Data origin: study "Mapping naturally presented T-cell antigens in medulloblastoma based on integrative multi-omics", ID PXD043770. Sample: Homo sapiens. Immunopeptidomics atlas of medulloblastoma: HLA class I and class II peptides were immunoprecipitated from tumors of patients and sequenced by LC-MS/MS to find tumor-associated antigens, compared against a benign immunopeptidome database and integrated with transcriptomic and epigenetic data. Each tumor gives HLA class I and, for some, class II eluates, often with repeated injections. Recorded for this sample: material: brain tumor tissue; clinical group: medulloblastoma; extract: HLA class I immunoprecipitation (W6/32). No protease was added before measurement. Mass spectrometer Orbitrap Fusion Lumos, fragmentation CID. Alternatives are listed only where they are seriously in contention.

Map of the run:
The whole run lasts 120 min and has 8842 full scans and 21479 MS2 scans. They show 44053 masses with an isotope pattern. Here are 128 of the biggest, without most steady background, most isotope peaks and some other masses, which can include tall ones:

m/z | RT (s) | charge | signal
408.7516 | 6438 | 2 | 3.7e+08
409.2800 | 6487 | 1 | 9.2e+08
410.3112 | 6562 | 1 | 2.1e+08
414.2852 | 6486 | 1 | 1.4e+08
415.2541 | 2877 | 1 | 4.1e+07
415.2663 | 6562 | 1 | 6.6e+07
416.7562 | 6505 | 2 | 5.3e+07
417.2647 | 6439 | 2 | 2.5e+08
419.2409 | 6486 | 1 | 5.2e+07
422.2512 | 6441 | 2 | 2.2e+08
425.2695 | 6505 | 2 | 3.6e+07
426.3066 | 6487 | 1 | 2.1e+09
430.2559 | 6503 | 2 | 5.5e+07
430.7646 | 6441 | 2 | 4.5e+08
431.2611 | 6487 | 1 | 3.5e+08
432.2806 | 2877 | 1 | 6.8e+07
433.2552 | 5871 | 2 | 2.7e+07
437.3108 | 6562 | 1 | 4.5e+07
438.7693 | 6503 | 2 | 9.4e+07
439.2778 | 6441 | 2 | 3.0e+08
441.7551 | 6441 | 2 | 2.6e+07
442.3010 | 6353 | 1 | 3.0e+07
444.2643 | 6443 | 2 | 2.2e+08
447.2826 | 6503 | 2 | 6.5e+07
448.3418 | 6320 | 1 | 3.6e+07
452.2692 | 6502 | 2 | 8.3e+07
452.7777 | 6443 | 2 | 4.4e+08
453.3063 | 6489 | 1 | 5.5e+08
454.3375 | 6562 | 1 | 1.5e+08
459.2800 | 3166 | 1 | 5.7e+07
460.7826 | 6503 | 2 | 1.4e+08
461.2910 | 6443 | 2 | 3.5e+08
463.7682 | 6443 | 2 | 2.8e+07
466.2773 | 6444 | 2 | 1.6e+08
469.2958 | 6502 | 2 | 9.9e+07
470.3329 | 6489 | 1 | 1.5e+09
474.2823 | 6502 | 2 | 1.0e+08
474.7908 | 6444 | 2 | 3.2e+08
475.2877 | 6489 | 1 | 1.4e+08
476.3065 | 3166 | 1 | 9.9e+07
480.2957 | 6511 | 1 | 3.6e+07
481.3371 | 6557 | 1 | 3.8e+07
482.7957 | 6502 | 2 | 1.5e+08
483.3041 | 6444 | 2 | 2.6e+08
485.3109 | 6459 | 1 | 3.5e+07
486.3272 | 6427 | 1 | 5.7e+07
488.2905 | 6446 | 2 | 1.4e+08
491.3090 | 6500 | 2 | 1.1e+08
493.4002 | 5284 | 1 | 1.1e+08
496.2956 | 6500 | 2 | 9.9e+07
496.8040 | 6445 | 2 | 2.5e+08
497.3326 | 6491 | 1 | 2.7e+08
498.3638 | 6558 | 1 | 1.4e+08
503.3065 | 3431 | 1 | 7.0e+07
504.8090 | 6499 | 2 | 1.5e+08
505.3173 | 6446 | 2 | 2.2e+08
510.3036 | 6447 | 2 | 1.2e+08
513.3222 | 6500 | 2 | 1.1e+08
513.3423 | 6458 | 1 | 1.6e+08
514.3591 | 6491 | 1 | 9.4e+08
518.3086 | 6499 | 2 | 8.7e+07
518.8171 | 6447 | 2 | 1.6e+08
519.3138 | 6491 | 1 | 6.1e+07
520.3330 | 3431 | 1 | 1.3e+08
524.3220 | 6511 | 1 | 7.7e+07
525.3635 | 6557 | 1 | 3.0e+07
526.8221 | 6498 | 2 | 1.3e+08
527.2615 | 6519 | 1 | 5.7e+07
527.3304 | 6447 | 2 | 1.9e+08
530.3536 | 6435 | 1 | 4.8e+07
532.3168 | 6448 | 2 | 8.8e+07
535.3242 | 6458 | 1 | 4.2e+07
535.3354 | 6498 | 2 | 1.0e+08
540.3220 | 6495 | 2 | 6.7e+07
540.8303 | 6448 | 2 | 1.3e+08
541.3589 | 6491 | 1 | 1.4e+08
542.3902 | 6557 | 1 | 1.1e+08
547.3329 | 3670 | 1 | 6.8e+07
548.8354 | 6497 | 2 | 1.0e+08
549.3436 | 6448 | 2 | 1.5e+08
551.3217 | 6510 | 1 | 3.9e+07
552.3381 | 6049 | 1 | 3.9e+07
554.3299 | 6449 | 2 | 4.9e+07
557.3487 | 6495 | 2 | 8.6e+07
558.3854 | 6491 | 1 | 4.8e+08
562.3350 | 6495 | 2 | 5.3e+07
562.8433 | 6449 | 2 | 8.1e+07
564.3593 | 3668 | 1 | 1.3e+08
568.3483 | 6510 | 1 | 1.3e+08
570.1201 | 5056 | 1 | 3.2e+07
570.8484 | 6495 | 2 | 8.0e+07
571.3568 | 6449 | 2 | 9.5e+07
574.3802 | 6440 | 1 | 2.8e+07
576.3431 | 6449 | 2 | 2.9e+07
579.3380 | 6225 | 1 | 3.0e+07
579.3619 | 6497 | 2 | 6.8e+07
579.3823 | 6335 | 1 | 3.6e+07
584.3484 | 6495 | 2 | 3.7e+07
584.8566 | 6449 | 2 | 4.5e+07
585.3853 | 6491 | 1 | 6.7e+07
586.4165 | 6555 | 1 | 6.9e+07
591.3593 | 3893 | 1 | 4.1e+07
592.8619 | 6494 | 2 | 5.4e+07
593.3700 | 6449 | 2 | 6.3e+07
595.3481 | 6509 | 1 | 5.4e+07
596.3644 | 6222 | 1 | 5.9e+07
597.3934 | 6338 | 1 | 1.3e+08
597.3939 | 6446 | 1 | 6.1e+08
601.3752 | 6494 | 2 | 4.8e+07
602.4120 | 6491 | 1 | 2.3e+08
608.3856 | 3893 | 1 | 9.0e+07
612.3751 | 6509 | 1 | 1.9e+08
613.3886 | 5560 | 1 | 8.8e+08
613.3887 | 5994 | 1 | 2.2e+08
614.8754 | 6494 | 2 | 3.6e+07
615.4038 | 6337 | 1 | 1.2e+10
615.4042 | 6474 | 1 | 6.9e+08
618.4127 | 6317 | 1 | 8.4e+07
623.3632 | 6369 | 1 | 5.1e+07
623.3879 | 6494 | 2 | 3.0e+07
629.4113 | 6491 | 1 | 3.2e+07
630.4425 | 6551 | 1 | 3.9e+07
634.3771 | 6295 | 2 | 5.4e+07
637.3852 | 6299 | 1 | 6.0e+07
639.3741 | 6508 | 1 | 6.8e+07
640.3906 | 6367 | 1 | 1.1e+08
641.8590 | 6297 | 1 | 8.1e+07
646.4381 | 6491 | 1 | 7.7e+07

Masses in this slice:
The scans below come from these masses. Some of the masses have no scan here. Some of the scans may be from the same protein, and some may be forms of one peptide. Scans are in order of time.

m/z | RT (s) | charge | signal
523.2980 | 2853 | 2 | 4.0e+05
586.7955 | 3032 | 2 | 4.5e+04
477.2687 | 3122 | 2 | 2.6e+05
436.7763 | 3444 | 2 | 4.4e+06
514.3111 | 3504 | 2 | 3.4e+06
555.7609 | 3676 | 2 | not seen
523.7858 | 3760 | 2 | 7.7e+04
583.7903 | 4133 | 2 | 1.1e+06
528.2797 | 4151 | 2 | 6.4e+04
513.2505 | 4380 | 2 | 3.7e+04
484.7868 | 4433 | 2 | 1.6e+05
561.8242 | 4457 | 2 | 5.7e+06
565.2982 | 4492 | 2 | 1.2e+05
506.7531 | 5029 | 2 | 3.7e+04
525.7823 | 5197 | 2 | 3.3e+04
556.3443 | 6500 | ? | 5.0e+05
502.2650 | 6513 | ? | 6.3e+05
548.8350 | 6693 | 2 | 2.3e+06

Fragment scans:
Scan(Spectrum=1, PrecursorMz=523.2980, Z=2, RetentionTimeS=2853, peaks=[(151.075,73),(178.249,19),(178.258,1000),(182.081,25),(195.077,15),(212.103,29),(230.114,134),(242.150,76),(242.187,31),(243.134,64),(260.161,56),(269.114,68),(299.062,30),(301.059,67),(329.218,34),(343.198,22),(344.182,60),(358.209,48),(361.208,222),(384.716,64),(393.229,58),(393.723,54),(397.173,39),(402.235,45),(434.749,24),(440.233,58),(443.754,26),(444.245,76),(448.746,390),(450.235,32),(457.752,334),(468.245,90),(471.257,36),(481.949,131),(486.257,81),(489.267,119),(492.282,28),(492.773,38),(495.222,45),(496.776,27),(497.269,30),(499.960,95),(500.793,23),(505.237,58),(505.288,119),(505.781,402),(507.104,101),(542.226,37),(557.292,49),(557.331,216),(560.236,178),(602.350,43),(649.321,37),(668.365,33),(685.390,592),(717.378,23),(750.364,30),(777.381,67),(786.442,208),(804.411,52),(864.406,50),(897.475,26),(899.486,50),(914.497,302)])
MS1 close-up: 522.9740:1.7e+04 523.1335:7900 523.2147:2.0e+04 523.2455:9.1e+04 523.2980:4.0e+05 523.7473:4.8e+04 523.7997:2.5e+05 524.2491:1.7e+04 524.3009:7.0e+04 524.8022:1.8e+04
Top candidate: KLSDLQTQL
Certainty: almost certain, 99%
Other possibilities: none found
Ion assignments:
  260.16 y2 +QL
  361.21 y3 +T
  489.27 y4 +Q
  602.35 y5 +L
  717.38 y6 +D
  804.41 y7 +S
  242.19 b2 +KL
  329.22 b3 +S
  444.25 b4 +D
  557.33 b5 +L
  685.39 b6 +Q
  343.20 b6 2+
  786.44 b7 +T
  393.72 b7 2+
  914.50 b8 +Q
  457.75 b8 2+
  242.15 y2-H2O
  243.13 y2-NH3
  344.18 y3-NH3
  471.26 y4-H2O
  899.49 y8-H2O
  668.37 b6-NH3
  384.72 b7-H2O 2+
  897.48 b8-NH3
  448.75 b8-H2O 2+
  212.10 int. QT-H2O
  230.11 int. QT

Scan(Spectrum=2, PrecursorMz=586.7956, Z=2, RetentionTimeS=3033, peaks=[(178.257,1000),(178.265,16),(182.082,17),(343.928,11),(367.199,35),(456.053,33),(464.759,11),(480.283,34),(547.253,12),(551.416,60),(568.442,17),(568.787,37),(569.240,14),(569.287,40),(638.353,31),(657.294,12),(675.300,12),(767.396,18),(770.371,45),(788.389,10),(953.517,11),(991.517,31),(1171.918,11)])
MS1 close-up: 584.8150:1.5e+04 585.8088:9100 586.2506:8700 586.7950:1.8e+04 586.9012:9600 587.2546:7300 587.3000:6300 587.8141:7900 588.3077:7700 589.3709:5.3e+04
Top candidate: ELYEGTLGKY
Certainty: highly likely, 90%
Other possibilities: none found
Ion assignments:
  182.08 y1 +Y
  367.20 y3 +GK
  480.28 y4 +L
  638.35 y6 +GT
  767.40 y7 +E
  991.52 b9
  675.30 b6-H2O
  788.39 b7-H2O

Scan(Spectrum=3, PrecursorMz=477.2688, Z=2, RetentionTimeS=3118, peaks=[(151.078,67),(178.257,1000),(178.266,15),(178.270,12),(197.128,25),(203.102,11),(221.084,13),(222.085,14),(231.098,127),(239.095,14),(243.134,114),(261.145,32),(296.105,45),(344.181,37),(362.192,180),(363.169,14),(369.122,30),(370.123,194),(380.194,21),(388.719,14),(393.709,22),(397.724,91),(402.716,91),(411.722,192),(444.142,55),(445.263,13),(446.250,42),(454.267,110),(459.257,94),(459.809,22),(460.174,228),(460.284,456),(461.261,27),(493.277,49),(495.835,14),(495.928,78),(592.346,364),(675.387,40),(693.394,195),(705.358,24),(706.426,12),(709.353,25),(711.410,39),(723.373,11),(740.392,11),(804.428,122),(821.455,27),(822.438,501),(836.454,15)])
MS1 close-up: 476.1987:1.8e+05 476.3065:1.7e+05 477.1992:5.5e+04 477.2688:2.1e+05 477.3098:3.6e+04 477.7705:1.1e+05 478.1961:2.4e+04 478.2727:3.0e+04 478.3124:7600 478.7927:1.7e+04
Top candidate: LEHLVTEL
Certainty: almost certain, 99%
Other possibilities: none found
Ion assignments:
  261.15 y2 +EL
  362.19 y3 +T
  461.26 y4 +V
  711.41 y6 +HL
  243.13 b2 +LE
  380.19 b3 +H
  493.28 b4 +L
  592.35 b5 +V
  693.39 b6 +T
  822.44 b7 +E
  411.72 b7 2+
  344.18 y3-H2O
  675.39 b6-H2O
  804.43 b7-H2O
  402.72 b7-H2O 2+
  203.10 int. TE-CO
  231.10 int. TE

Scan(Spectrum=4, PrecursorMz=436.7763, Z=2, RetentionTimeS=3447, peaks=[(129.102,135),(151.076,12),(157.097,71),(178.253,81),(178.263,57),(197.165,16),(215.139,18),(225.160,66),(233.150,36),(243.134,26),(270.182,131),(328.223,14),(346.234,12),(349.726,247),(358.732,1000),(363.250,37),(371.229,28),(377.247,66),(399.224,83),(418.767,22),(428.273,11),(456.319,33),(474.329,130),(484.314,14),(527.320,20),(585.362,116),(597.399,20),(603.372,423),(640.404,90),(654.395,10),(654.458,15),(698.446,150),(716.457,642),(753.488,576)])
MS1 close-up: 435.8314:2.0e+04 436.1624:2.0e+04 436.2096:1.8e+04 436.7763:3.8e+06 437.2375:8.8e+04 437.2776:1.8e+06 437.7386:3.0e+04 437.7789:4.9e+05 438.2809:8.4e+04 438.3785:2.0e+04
Top candidate: GVIEKLLT
Certainty: highly likely, 95%
Other possibilities: none found
Ion assignments:
  233.15 y2 +LT
  346.23 y3 +L
  474.33 y4 +K
  603.37 y5 +E
  716.46 y6 +I
  358.73 y6 2+
  157.10 b2 +GV
  270.18 b3 +I
  399.22 b4 +E
  527.32 b5 +K
  640.40 b6 +L
  753.49 b7 +L
  377.25 b7 2+
  215.14 y2-H2O
  328.22 y3-H2O
  456.32 y4-H2O
  585.36 y5-H2O
  698.45 y6-H2O
  349.73 y6-H2O 2+
  129.10 a2
  371.23 a4
  243.13 int. IE
  484.31 int. IEKL

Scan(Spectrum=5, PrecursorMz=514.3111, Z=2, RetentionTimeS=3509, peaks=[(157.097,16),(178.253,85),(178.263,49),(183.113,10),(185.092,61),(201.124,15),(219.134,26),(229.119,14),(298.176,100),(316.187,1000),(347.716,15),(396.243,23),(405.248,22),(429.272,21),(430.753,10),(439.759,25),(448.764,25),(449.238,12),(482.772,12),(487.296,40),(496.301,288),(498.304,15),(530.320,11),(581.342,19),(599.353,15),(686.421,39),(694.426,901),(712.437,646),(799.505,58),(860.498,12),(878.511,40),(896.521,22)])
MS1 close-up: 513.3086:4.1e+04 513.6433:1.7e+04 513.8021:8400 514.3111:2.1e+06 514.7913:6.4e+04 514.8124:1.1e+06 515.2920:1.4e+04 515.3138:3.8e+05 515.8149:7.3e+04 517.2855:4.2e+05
Top candidate: EVIRTLPSL
Certainty: almost certain, 99%
Other possibilities: none found
Ion assignments:
  219.13 y2 +SL
  316.19 y3 +P
  429.27 y4 +L
  530.32 y5 +T
  686.42 y6 +R
  799.51 y7 +I
  229.12 b2 +EV
  498.30 b4 +IR
  599.35 b5 +T
  712.44 b6 +L
  405.25 b7 2+ +P
  896.52 b8 +S
  448.76 b8 2+
  298.18 y3-H2O
  581.34 b5-H2O
  694.43 b6-H2O
  347.72 b6-H2O 2+
  396.24 b7-H2O 2+
  878.51 b8-H2O
  439.76 b8-H2O 2+
  201.12 a2
  157.10 int. PS-CO
  185.09 int. PS

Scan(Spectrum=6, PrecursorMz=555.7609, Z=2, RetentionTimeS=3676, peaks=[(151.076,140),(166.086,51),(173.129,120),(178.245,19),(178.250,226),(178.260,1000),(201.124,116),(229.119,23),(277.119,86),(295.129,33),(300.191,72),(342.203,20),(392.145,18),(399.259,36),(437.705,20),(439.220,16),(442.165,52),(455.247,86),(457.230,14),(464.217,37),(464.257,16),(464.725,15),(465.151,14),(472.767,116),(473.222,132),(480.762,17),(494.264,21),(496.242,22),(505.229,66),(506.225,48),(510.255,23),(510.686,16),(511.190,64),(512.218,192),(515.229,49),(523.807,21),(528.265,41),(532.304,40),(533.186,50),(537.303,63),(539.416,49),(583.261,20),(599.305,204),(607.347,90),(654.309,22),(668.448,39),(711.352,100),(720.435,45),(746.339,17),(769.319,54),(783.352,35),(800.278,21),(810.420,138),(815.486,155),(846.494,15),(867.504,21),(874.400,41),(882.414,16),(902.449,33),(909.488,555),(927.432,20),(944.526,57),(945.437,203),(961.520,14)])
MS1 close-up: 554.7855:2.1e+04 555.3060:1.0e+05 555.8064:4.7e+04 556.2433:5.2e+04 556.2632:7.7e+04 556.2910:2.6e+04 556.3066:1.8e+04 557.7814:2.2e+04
Top candidate: EVLDAAM[Oxidation]QAF
Certainty: almost certain, 99%
Other possibilities: none found
Ion assignments:
  166.09 y1 +F
  512.22 y4 +M[Oxidation]QA
  583.26 y5 +A
  769.32 y7 +DA
  882.41 y8 +L
  229.12 b2 +EV
  342.20 b3 +L
  457.23 b4 +D
  528.27 b5 +A
  599.31 b6 +A
  746.34 b7 +M[Oxidation]
  874.40 b8 +Q
  945.44 b9 +A
  439.22 b4-H2O
  510.26 b5-H2O
  927.43 b9-H2O
  201.12 a2
Likely co-fragmented peptide: TVVVRIM[Oxidation]EF, 2+, precursor 555.30. Ions: y2 295.13, b3 300.19, b4 399.26, y3 442.17, b6 668.45, y5 711.35, y6 810.42, b7 815.49, y7 909.49, b8 944.53

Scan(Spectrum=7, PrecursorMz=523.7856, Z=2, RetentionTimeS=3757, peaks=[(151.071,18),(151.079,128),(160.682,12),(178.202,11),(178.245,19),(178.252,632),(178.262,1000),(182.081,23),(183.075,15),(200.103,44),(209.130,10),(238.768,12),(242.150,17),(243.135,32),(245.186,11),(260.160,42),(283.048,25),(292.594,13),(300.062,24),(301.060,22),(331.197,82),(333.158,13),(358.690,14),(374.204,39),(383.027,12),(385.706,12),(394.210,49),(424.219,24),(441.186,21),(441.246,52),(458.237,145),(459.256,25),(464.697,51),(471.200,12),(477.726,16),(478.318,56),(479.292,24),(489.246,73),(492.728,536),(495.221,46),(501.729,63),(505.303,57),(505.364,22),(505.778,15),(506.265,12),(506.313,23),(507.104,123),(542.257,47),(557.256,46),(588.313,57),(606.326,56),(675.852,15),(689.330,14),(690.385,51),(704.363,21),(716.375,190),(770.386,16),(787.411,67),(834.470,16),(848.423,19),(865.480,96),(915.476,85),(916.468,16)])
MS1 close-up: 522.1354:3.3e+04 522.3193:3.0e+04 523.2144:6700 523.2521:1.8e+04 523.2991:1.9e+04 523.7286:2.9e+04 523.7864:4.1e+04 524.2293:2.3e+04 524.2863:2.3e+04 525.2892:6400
Top candidate: QLAQFQAQL
Certainty: almost certain, 99%
Other possibilities: none found
Ion assignments:
  260.16 y2 +QL
  331.20 y3 +A
  459.26 y4 +Q
  606.33 y5 +F
  242.15 b2 +QL
  441.25 b4 +AQ
  588.31 b5 +F
  716.38 b6 +Q
  787.41 b7 +A
  915.48 b8 +Q
  243.14 y2-NH3
  424.22 b4-NH3
  770.39 b7-NH3

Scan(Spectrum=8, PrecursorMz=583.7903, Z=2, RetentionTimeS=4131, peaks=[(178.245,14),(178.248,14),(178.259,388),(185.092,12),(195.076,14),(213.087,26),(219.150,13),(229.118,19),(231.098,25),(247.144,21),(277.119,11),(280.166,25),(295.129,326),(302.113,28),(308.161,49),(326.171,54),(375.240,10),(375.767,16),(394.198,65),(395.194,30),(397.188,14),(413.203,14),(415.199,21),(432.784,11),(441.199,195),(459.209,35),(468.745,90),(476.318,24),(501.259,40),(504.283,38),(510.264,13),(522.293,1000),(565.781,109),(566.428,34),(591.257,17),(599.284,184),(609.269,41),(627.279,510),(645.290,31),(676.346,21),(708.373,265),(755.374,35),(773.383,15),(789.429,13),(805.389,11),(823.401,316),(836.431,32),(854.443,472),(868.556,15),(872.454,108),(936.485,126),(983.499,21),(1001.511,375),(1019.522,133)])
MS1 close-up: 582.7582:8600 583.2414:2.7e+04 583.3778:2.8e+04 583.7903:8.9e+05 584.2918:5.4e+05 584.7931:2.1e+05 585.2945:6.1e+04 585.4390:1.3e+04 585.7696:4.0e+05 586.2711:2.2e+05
Top candidate: ETIDWKVFE
Certainty: almost certain, 99%
Other possibilities: none found
Ion assignments:
  295.13 y2 +FE
  394.20 y3 +V
  522.29 y4 +K
  708.37 y5 +W
  823.40 y6 +D
  936.49 y7 +I
  468.75 y7 2+
  231.10 b2 +ET
  459.21 b4 +ID
  645.29 b5 +W
  773.38 b6 +K
  872.45 b7 +V
  1019.52 b8 +F
  510.26 b8 2+
  277.12 y2-H2O
  504.28 y4-H2O
  805.39 y6-H2O
  213.09 b2-H2O
  326.17 b3-H2O
  441.20 b4-H2O
  627.28 b5-H2O
  755.37 b6-H2O
  854.44 b7-H2O
  1001.51 b8-H2O
  501.26 b8-H2O 2+
  219.15 int. VF-CO
  229.12 int. ID
  247.14 int. VF
  302.11 int. DW
  375.24 int. KVF
  415.20 int. IDW

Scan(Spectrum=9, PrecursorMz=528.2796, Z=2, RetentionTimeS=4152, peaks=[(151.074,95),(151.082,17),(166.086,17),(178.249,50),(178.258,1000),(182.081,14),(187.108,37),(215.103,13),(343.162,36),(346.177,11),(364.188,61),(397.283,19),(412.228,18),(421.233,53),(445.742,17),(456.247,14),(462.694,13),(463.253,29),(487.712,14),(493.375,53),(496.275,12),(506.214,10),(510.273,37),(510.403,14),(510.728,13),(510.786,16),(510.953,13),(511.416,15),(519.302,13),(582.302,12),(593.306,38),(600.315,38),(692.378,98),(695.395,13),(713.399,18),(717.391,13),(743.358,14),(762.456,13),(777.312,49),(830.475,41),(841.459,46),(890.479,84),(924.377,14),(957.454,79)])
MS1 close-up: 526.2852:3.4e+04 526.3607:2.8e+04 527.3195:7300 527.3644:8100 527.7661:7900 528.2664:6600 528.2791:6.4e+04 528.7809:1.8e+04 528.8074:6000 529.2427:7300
Top candidate: DVQIHVPTF
Certainty: almost certain, 99%
Other possibilities: none found
Ion assignments:
  166.09 y1 +F
  364.19 y3 +PT
  463.25 y4 +V
  600.32 y5 +H
  713.40 y6 +I
  841.46 y7 +Q
  421.23 y7 2+
  215.10 b2 +DV
  343.16 b3 +Q
  456.25 b4 +I
  593.31 b5 +H
  692.38 b6 +V
  890.48 b8 +PT
  445.74 b8 2+
  346.18 y3-H2O
  582.30 y5-H2O
  695.40 y6-H2O
  412.23 y7-H2O 2+
  187.11 a2

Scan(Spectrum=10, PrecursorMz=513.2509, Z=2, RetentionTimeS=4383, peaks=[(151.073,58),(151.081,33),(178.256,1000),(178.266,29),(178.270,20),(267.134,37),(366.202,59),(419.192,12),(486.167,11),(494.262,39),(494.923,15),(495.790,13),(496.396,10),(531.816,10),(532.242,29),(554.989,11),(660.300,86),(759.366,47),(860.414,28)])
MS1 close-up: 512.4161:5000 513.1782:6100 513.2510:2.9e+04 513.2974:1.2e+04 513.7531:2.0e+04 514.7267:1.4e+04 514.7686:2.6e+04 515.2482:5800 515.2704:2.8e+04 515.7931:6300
Top candidate: ETPGFGAVTF
Certainty: highly likely, 90%
Other possibilities: none found
Ion assignments:
  267.13 y2 +TF
  366.20 y3 +V
  494.26 y5 +GA
  532.24 b5
  660.30 b7 +GA
  759.37 b8 +V
  860.41 b9 +T

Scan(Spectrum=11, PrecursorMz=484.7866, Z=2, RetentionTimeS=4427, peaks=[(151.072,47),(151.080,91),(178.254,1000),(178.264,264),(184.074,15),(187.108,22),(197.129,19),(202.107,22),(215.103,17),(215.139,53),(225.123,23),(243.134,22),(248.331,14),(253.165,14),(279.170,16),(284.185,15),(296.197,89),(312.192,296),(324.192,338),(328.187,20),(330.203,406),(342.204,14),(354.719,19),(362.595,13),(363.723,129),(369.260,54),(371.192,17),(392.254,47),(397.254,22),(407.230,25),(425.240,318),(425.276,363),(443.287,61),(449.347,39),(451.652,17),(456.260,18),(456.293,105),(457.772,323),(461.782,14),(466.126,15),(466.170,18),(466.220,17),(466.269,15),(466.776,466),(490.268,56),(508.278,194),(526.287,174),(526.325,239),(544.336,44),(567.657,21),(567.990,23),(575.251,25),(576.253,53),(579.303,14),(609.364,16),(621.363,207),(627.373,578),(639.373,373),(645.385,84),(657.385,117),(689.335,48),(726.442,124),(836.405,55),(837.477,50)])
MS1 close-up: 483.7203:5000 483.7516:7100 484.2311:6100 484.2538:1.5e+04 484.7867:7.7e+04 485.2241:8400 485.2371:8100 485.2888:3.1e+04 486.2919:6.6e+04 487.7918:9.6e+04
Top candidate: LVDPTLTPL
Certainty: more likely than not, 65%
Other possibilities: LVDPTLPTL [less likely, 25%]
Ion assignments for the first candidate:
  330.20 y3 +TPL
  443.29 y4 +L
  544.34 y5 +T
  328.19 b3 +LVD
  425.24 b4 +P
  526.29 b5 +T
  639.37 b6 +L
  837.48 b8 +TP
  312.19 y3-H2O
  425.28 y4-H2O
  526.33 y5-H2O
  407.23 b4-H2O
  508.28 b5-H2O
  621.36 b6-H2O

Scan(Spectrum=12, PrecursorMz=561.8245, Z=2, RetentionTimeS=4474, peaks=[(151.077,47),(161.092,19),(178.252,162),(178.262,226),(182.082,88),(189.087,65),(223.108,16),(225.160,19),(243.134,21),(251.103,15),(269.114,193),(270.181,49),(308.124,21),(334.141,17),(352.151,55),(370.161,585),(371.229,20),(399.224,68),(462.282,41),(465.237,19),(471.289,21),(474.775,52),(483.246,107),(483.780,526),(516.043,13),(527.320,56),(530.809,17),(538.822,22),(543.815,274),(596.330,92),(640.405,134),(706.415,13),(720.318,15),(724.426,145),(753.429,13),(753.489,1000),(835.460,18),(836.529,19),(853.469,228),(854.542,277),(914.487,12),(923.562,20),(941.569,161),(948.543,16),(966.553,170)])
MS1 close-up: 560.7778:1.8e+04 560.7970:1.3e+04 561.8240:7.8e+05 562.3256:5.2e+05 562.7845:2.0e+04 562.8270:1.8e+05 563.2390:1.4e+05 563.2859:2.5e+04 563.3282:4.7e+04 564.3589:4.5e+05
Against scan 4, the neutral mass is about 250.10 Da heavier. Recurring here: that scan's b3, b4, b5, b6 and b7. Moved by the same mass: scan 4's y2 to 483.25 (y4 here), y3 to 596.33 (y5 here), y4 to 724.43 (y6 here), y5 to 853.47 (y7 here), y6 to 966.55 (y8 here).
Top candidate: GVIEKLLTSY
Certainty: almost certain, 99%
Other possibilities: none found
Ion assignments:
  182.08 y1 +Y
  269.11 y2 +S
  370.16 y3 +T
  483.25 y4 +L
  596.33 y5 +L
  724.43 y6 +K
  853.47 y7 +E
  966.55 y8 +I
  483.78 y8 2+
  270.18 b3 +GVI
  399.22 b4 +E
  527.32 b5 +K
  640.41 b6 +L
  753.49 b7 +L
  854.54 b8 +T
  941.57 b9 +S
  471.29 b9 2+
  251.10 y2-H2O
  352.15 y3-H2O
  465.24 y4-H2O
  706.42 y6-H2O
  835.46 y7-H2O
  948.54 y8-H2O
  474.78 y8-H2O 2+
  836.53 b8-H2O
  923.56 b9-H2O
  462.28 b9-H2O 2+
  371.23 a4
  161.09 int. TS-CO
  189.09 int. TS
  243.13 int. IE

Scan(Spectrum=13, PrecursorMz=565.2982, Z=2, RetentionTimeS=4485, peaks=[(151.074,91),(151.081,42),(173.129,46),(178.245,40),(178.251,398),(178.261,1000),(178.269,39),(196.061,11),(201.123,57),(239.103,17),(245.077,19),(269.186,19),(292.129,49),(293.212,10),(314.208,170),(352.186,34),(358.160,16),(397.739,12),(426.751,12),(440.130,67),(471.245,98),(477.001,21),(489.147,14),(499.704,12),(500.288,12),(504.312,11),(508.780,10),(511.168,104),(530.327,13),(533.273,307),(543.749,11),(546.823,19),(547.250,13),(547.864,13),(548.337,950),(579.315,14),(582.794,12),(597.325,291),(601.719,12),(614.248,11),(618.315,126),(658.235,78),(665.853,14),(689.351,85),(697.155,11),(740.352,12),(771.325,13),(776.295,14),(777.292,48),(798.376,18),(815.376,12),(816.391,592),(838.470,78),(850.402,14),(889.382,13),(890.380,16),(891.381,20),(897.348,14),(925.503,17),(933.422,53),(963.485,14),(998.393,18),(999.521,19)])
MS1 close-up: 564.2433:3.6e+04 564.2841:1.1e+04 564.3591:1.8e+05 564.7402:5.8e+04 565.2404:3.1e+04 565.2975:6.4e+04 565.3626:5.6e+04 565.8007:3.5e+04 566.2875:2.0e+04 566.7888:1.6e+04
Top candidate: TVLPGELQSW
Certainty: almost certain, 99%
Other possibilities: none found
Ion assignments:
  292.13 y2 +SW
  533.27 y4 +LQ
  816.39 y7 +PGE
  201.12 b2 +TV
  314.21 b3 +L
  597.33 b6 +PGE
  838.47 b8 +LQ
  925.50 b9 +S
  798.38 y7-H2O
  579.32 b6-H2O
  173.13 a2

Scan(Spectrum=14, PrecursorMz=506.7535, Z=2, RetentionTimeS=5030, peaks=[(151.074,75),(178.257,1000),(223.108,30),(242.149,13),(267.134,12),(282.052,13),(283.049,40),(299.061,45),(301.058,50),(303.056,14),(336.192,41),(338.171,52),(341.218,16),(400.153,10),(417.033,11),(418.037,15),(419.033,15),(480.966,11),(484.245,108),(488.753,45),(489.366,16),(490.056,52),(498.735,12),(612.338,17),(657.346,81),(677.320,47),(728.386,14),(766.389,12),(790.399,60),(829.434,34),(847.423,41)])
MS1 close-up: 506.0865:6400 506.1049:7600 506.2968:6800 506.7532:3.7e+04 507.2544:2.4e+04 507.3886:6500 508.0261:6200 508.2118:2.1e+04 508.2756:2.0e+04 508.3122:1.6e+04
Top candidate: DGYLEVIGF
Certainty: about even, 40%
Other possibilities: EVLDGYLGF [less likely, 15%]; RYHGYIFG [less likely, 10%]
Ion assignments for the first candidate:
  223.11 y2 +GF
  336.19 y3 +I
  677.32 b6
  790.40 b7 +I
  847.42 b8 +G

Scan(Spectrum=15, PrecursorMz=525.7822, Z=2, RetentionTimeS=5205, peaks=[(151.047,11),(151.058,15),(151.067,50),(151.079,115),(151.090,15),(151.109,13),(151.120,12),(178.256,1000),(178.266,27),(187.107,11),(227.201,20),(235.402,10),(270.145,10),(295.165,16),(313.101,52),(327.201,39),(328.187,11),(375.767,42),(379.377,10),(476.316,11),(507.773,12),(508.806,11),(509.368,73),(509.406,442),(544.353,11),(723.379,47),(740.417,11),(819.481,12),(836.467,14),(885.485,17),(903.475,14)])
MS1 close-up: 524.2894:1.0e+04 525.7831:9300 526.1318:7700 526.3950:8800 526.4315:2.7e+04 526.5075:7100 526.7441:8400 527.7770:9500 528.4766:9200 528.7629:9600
Top candidate: none found

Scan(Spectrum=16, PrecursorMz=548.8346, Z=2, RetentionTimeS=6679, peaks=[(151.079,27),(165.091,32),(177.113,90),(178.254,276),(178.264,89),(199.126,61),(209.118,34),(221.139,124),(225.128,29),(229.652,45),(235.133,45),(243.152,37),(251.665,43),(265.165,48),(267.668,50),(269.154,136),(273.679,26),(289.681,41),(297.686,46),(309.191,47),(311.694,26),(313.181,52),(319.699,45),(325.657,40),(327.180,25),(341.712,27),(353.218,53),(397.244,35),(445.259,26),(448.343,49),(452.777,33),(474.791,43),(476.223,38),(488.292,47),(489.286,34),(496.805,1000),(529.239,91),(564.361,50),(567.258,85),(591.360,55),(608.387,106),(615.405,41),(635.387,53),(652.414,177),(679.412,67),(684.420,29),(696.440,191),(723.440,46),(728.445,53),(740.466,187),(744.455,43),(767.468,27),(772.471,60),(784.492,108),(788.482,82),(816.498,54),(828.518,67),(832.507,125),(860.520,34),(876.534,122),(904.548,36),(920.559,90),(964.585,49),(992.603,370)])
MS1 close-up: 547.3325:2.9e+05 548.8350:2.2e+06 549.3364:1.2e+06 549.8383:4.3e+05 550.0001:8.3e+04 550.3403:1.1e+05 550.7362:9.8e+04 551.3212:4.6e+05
Top candidate: none found

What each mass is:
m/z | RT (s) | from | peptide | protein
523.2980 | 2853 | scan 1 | KLSDLQTQL | POLR2C
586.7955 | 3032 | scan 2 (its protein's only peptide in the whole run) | ELYEGTLGKY | SCGB1C1 (or a close relative) (rests on one peptide)
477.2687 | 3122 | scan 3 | LEHLVTEL | MACF1
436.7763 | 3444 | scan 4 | GVIEKLLT | CSDE1
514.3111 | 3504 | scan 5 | EVIRTLPSL | INPP5D
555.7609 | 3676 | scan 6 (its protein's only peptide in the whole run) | EVLDAAM[Oxidation]QAF | TPST2 (rests on one peptide)
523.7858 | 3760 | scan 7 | QLAQFQAQL | TSC22D1
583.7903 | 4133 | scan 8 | ETIDWKVFE | CD74
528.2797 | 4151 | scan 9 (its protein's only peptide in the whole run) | DVQIHVPTF | PRKRA (rests on one peptide)
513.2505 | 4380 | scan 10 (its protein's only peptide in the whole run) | ETPGFGAVTF | ZNF589 (rests on one peptide)
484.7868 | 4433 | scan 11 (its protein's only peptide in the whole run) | LVDPTLTPL (uncertain) | RIMS1, if the peptide is right (rests on one peptide)
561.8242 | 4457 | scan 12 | GVIEKLLTSY | CSDE1
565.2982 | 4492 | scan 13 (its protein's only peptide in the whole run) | TVLPGELQSW | ZNF202 (rests on one peptide)
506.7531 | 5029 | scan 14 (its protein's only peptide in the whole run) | DGYLEVIGF (only a guess) | DGKZ (or a close relative), if the peptide is right (rests on one peptide)
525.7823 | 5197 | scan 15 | unknown | -
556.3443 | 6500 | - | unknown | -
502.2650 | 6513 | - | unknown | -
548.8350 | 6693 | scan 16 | unknown | -

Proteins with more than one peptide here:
- Scans 4 and 12: 2 peptides of Cold shock domain-containing protein E1 (CSDE1, O75534). These scans cover residues 28-37 of its 798 residues.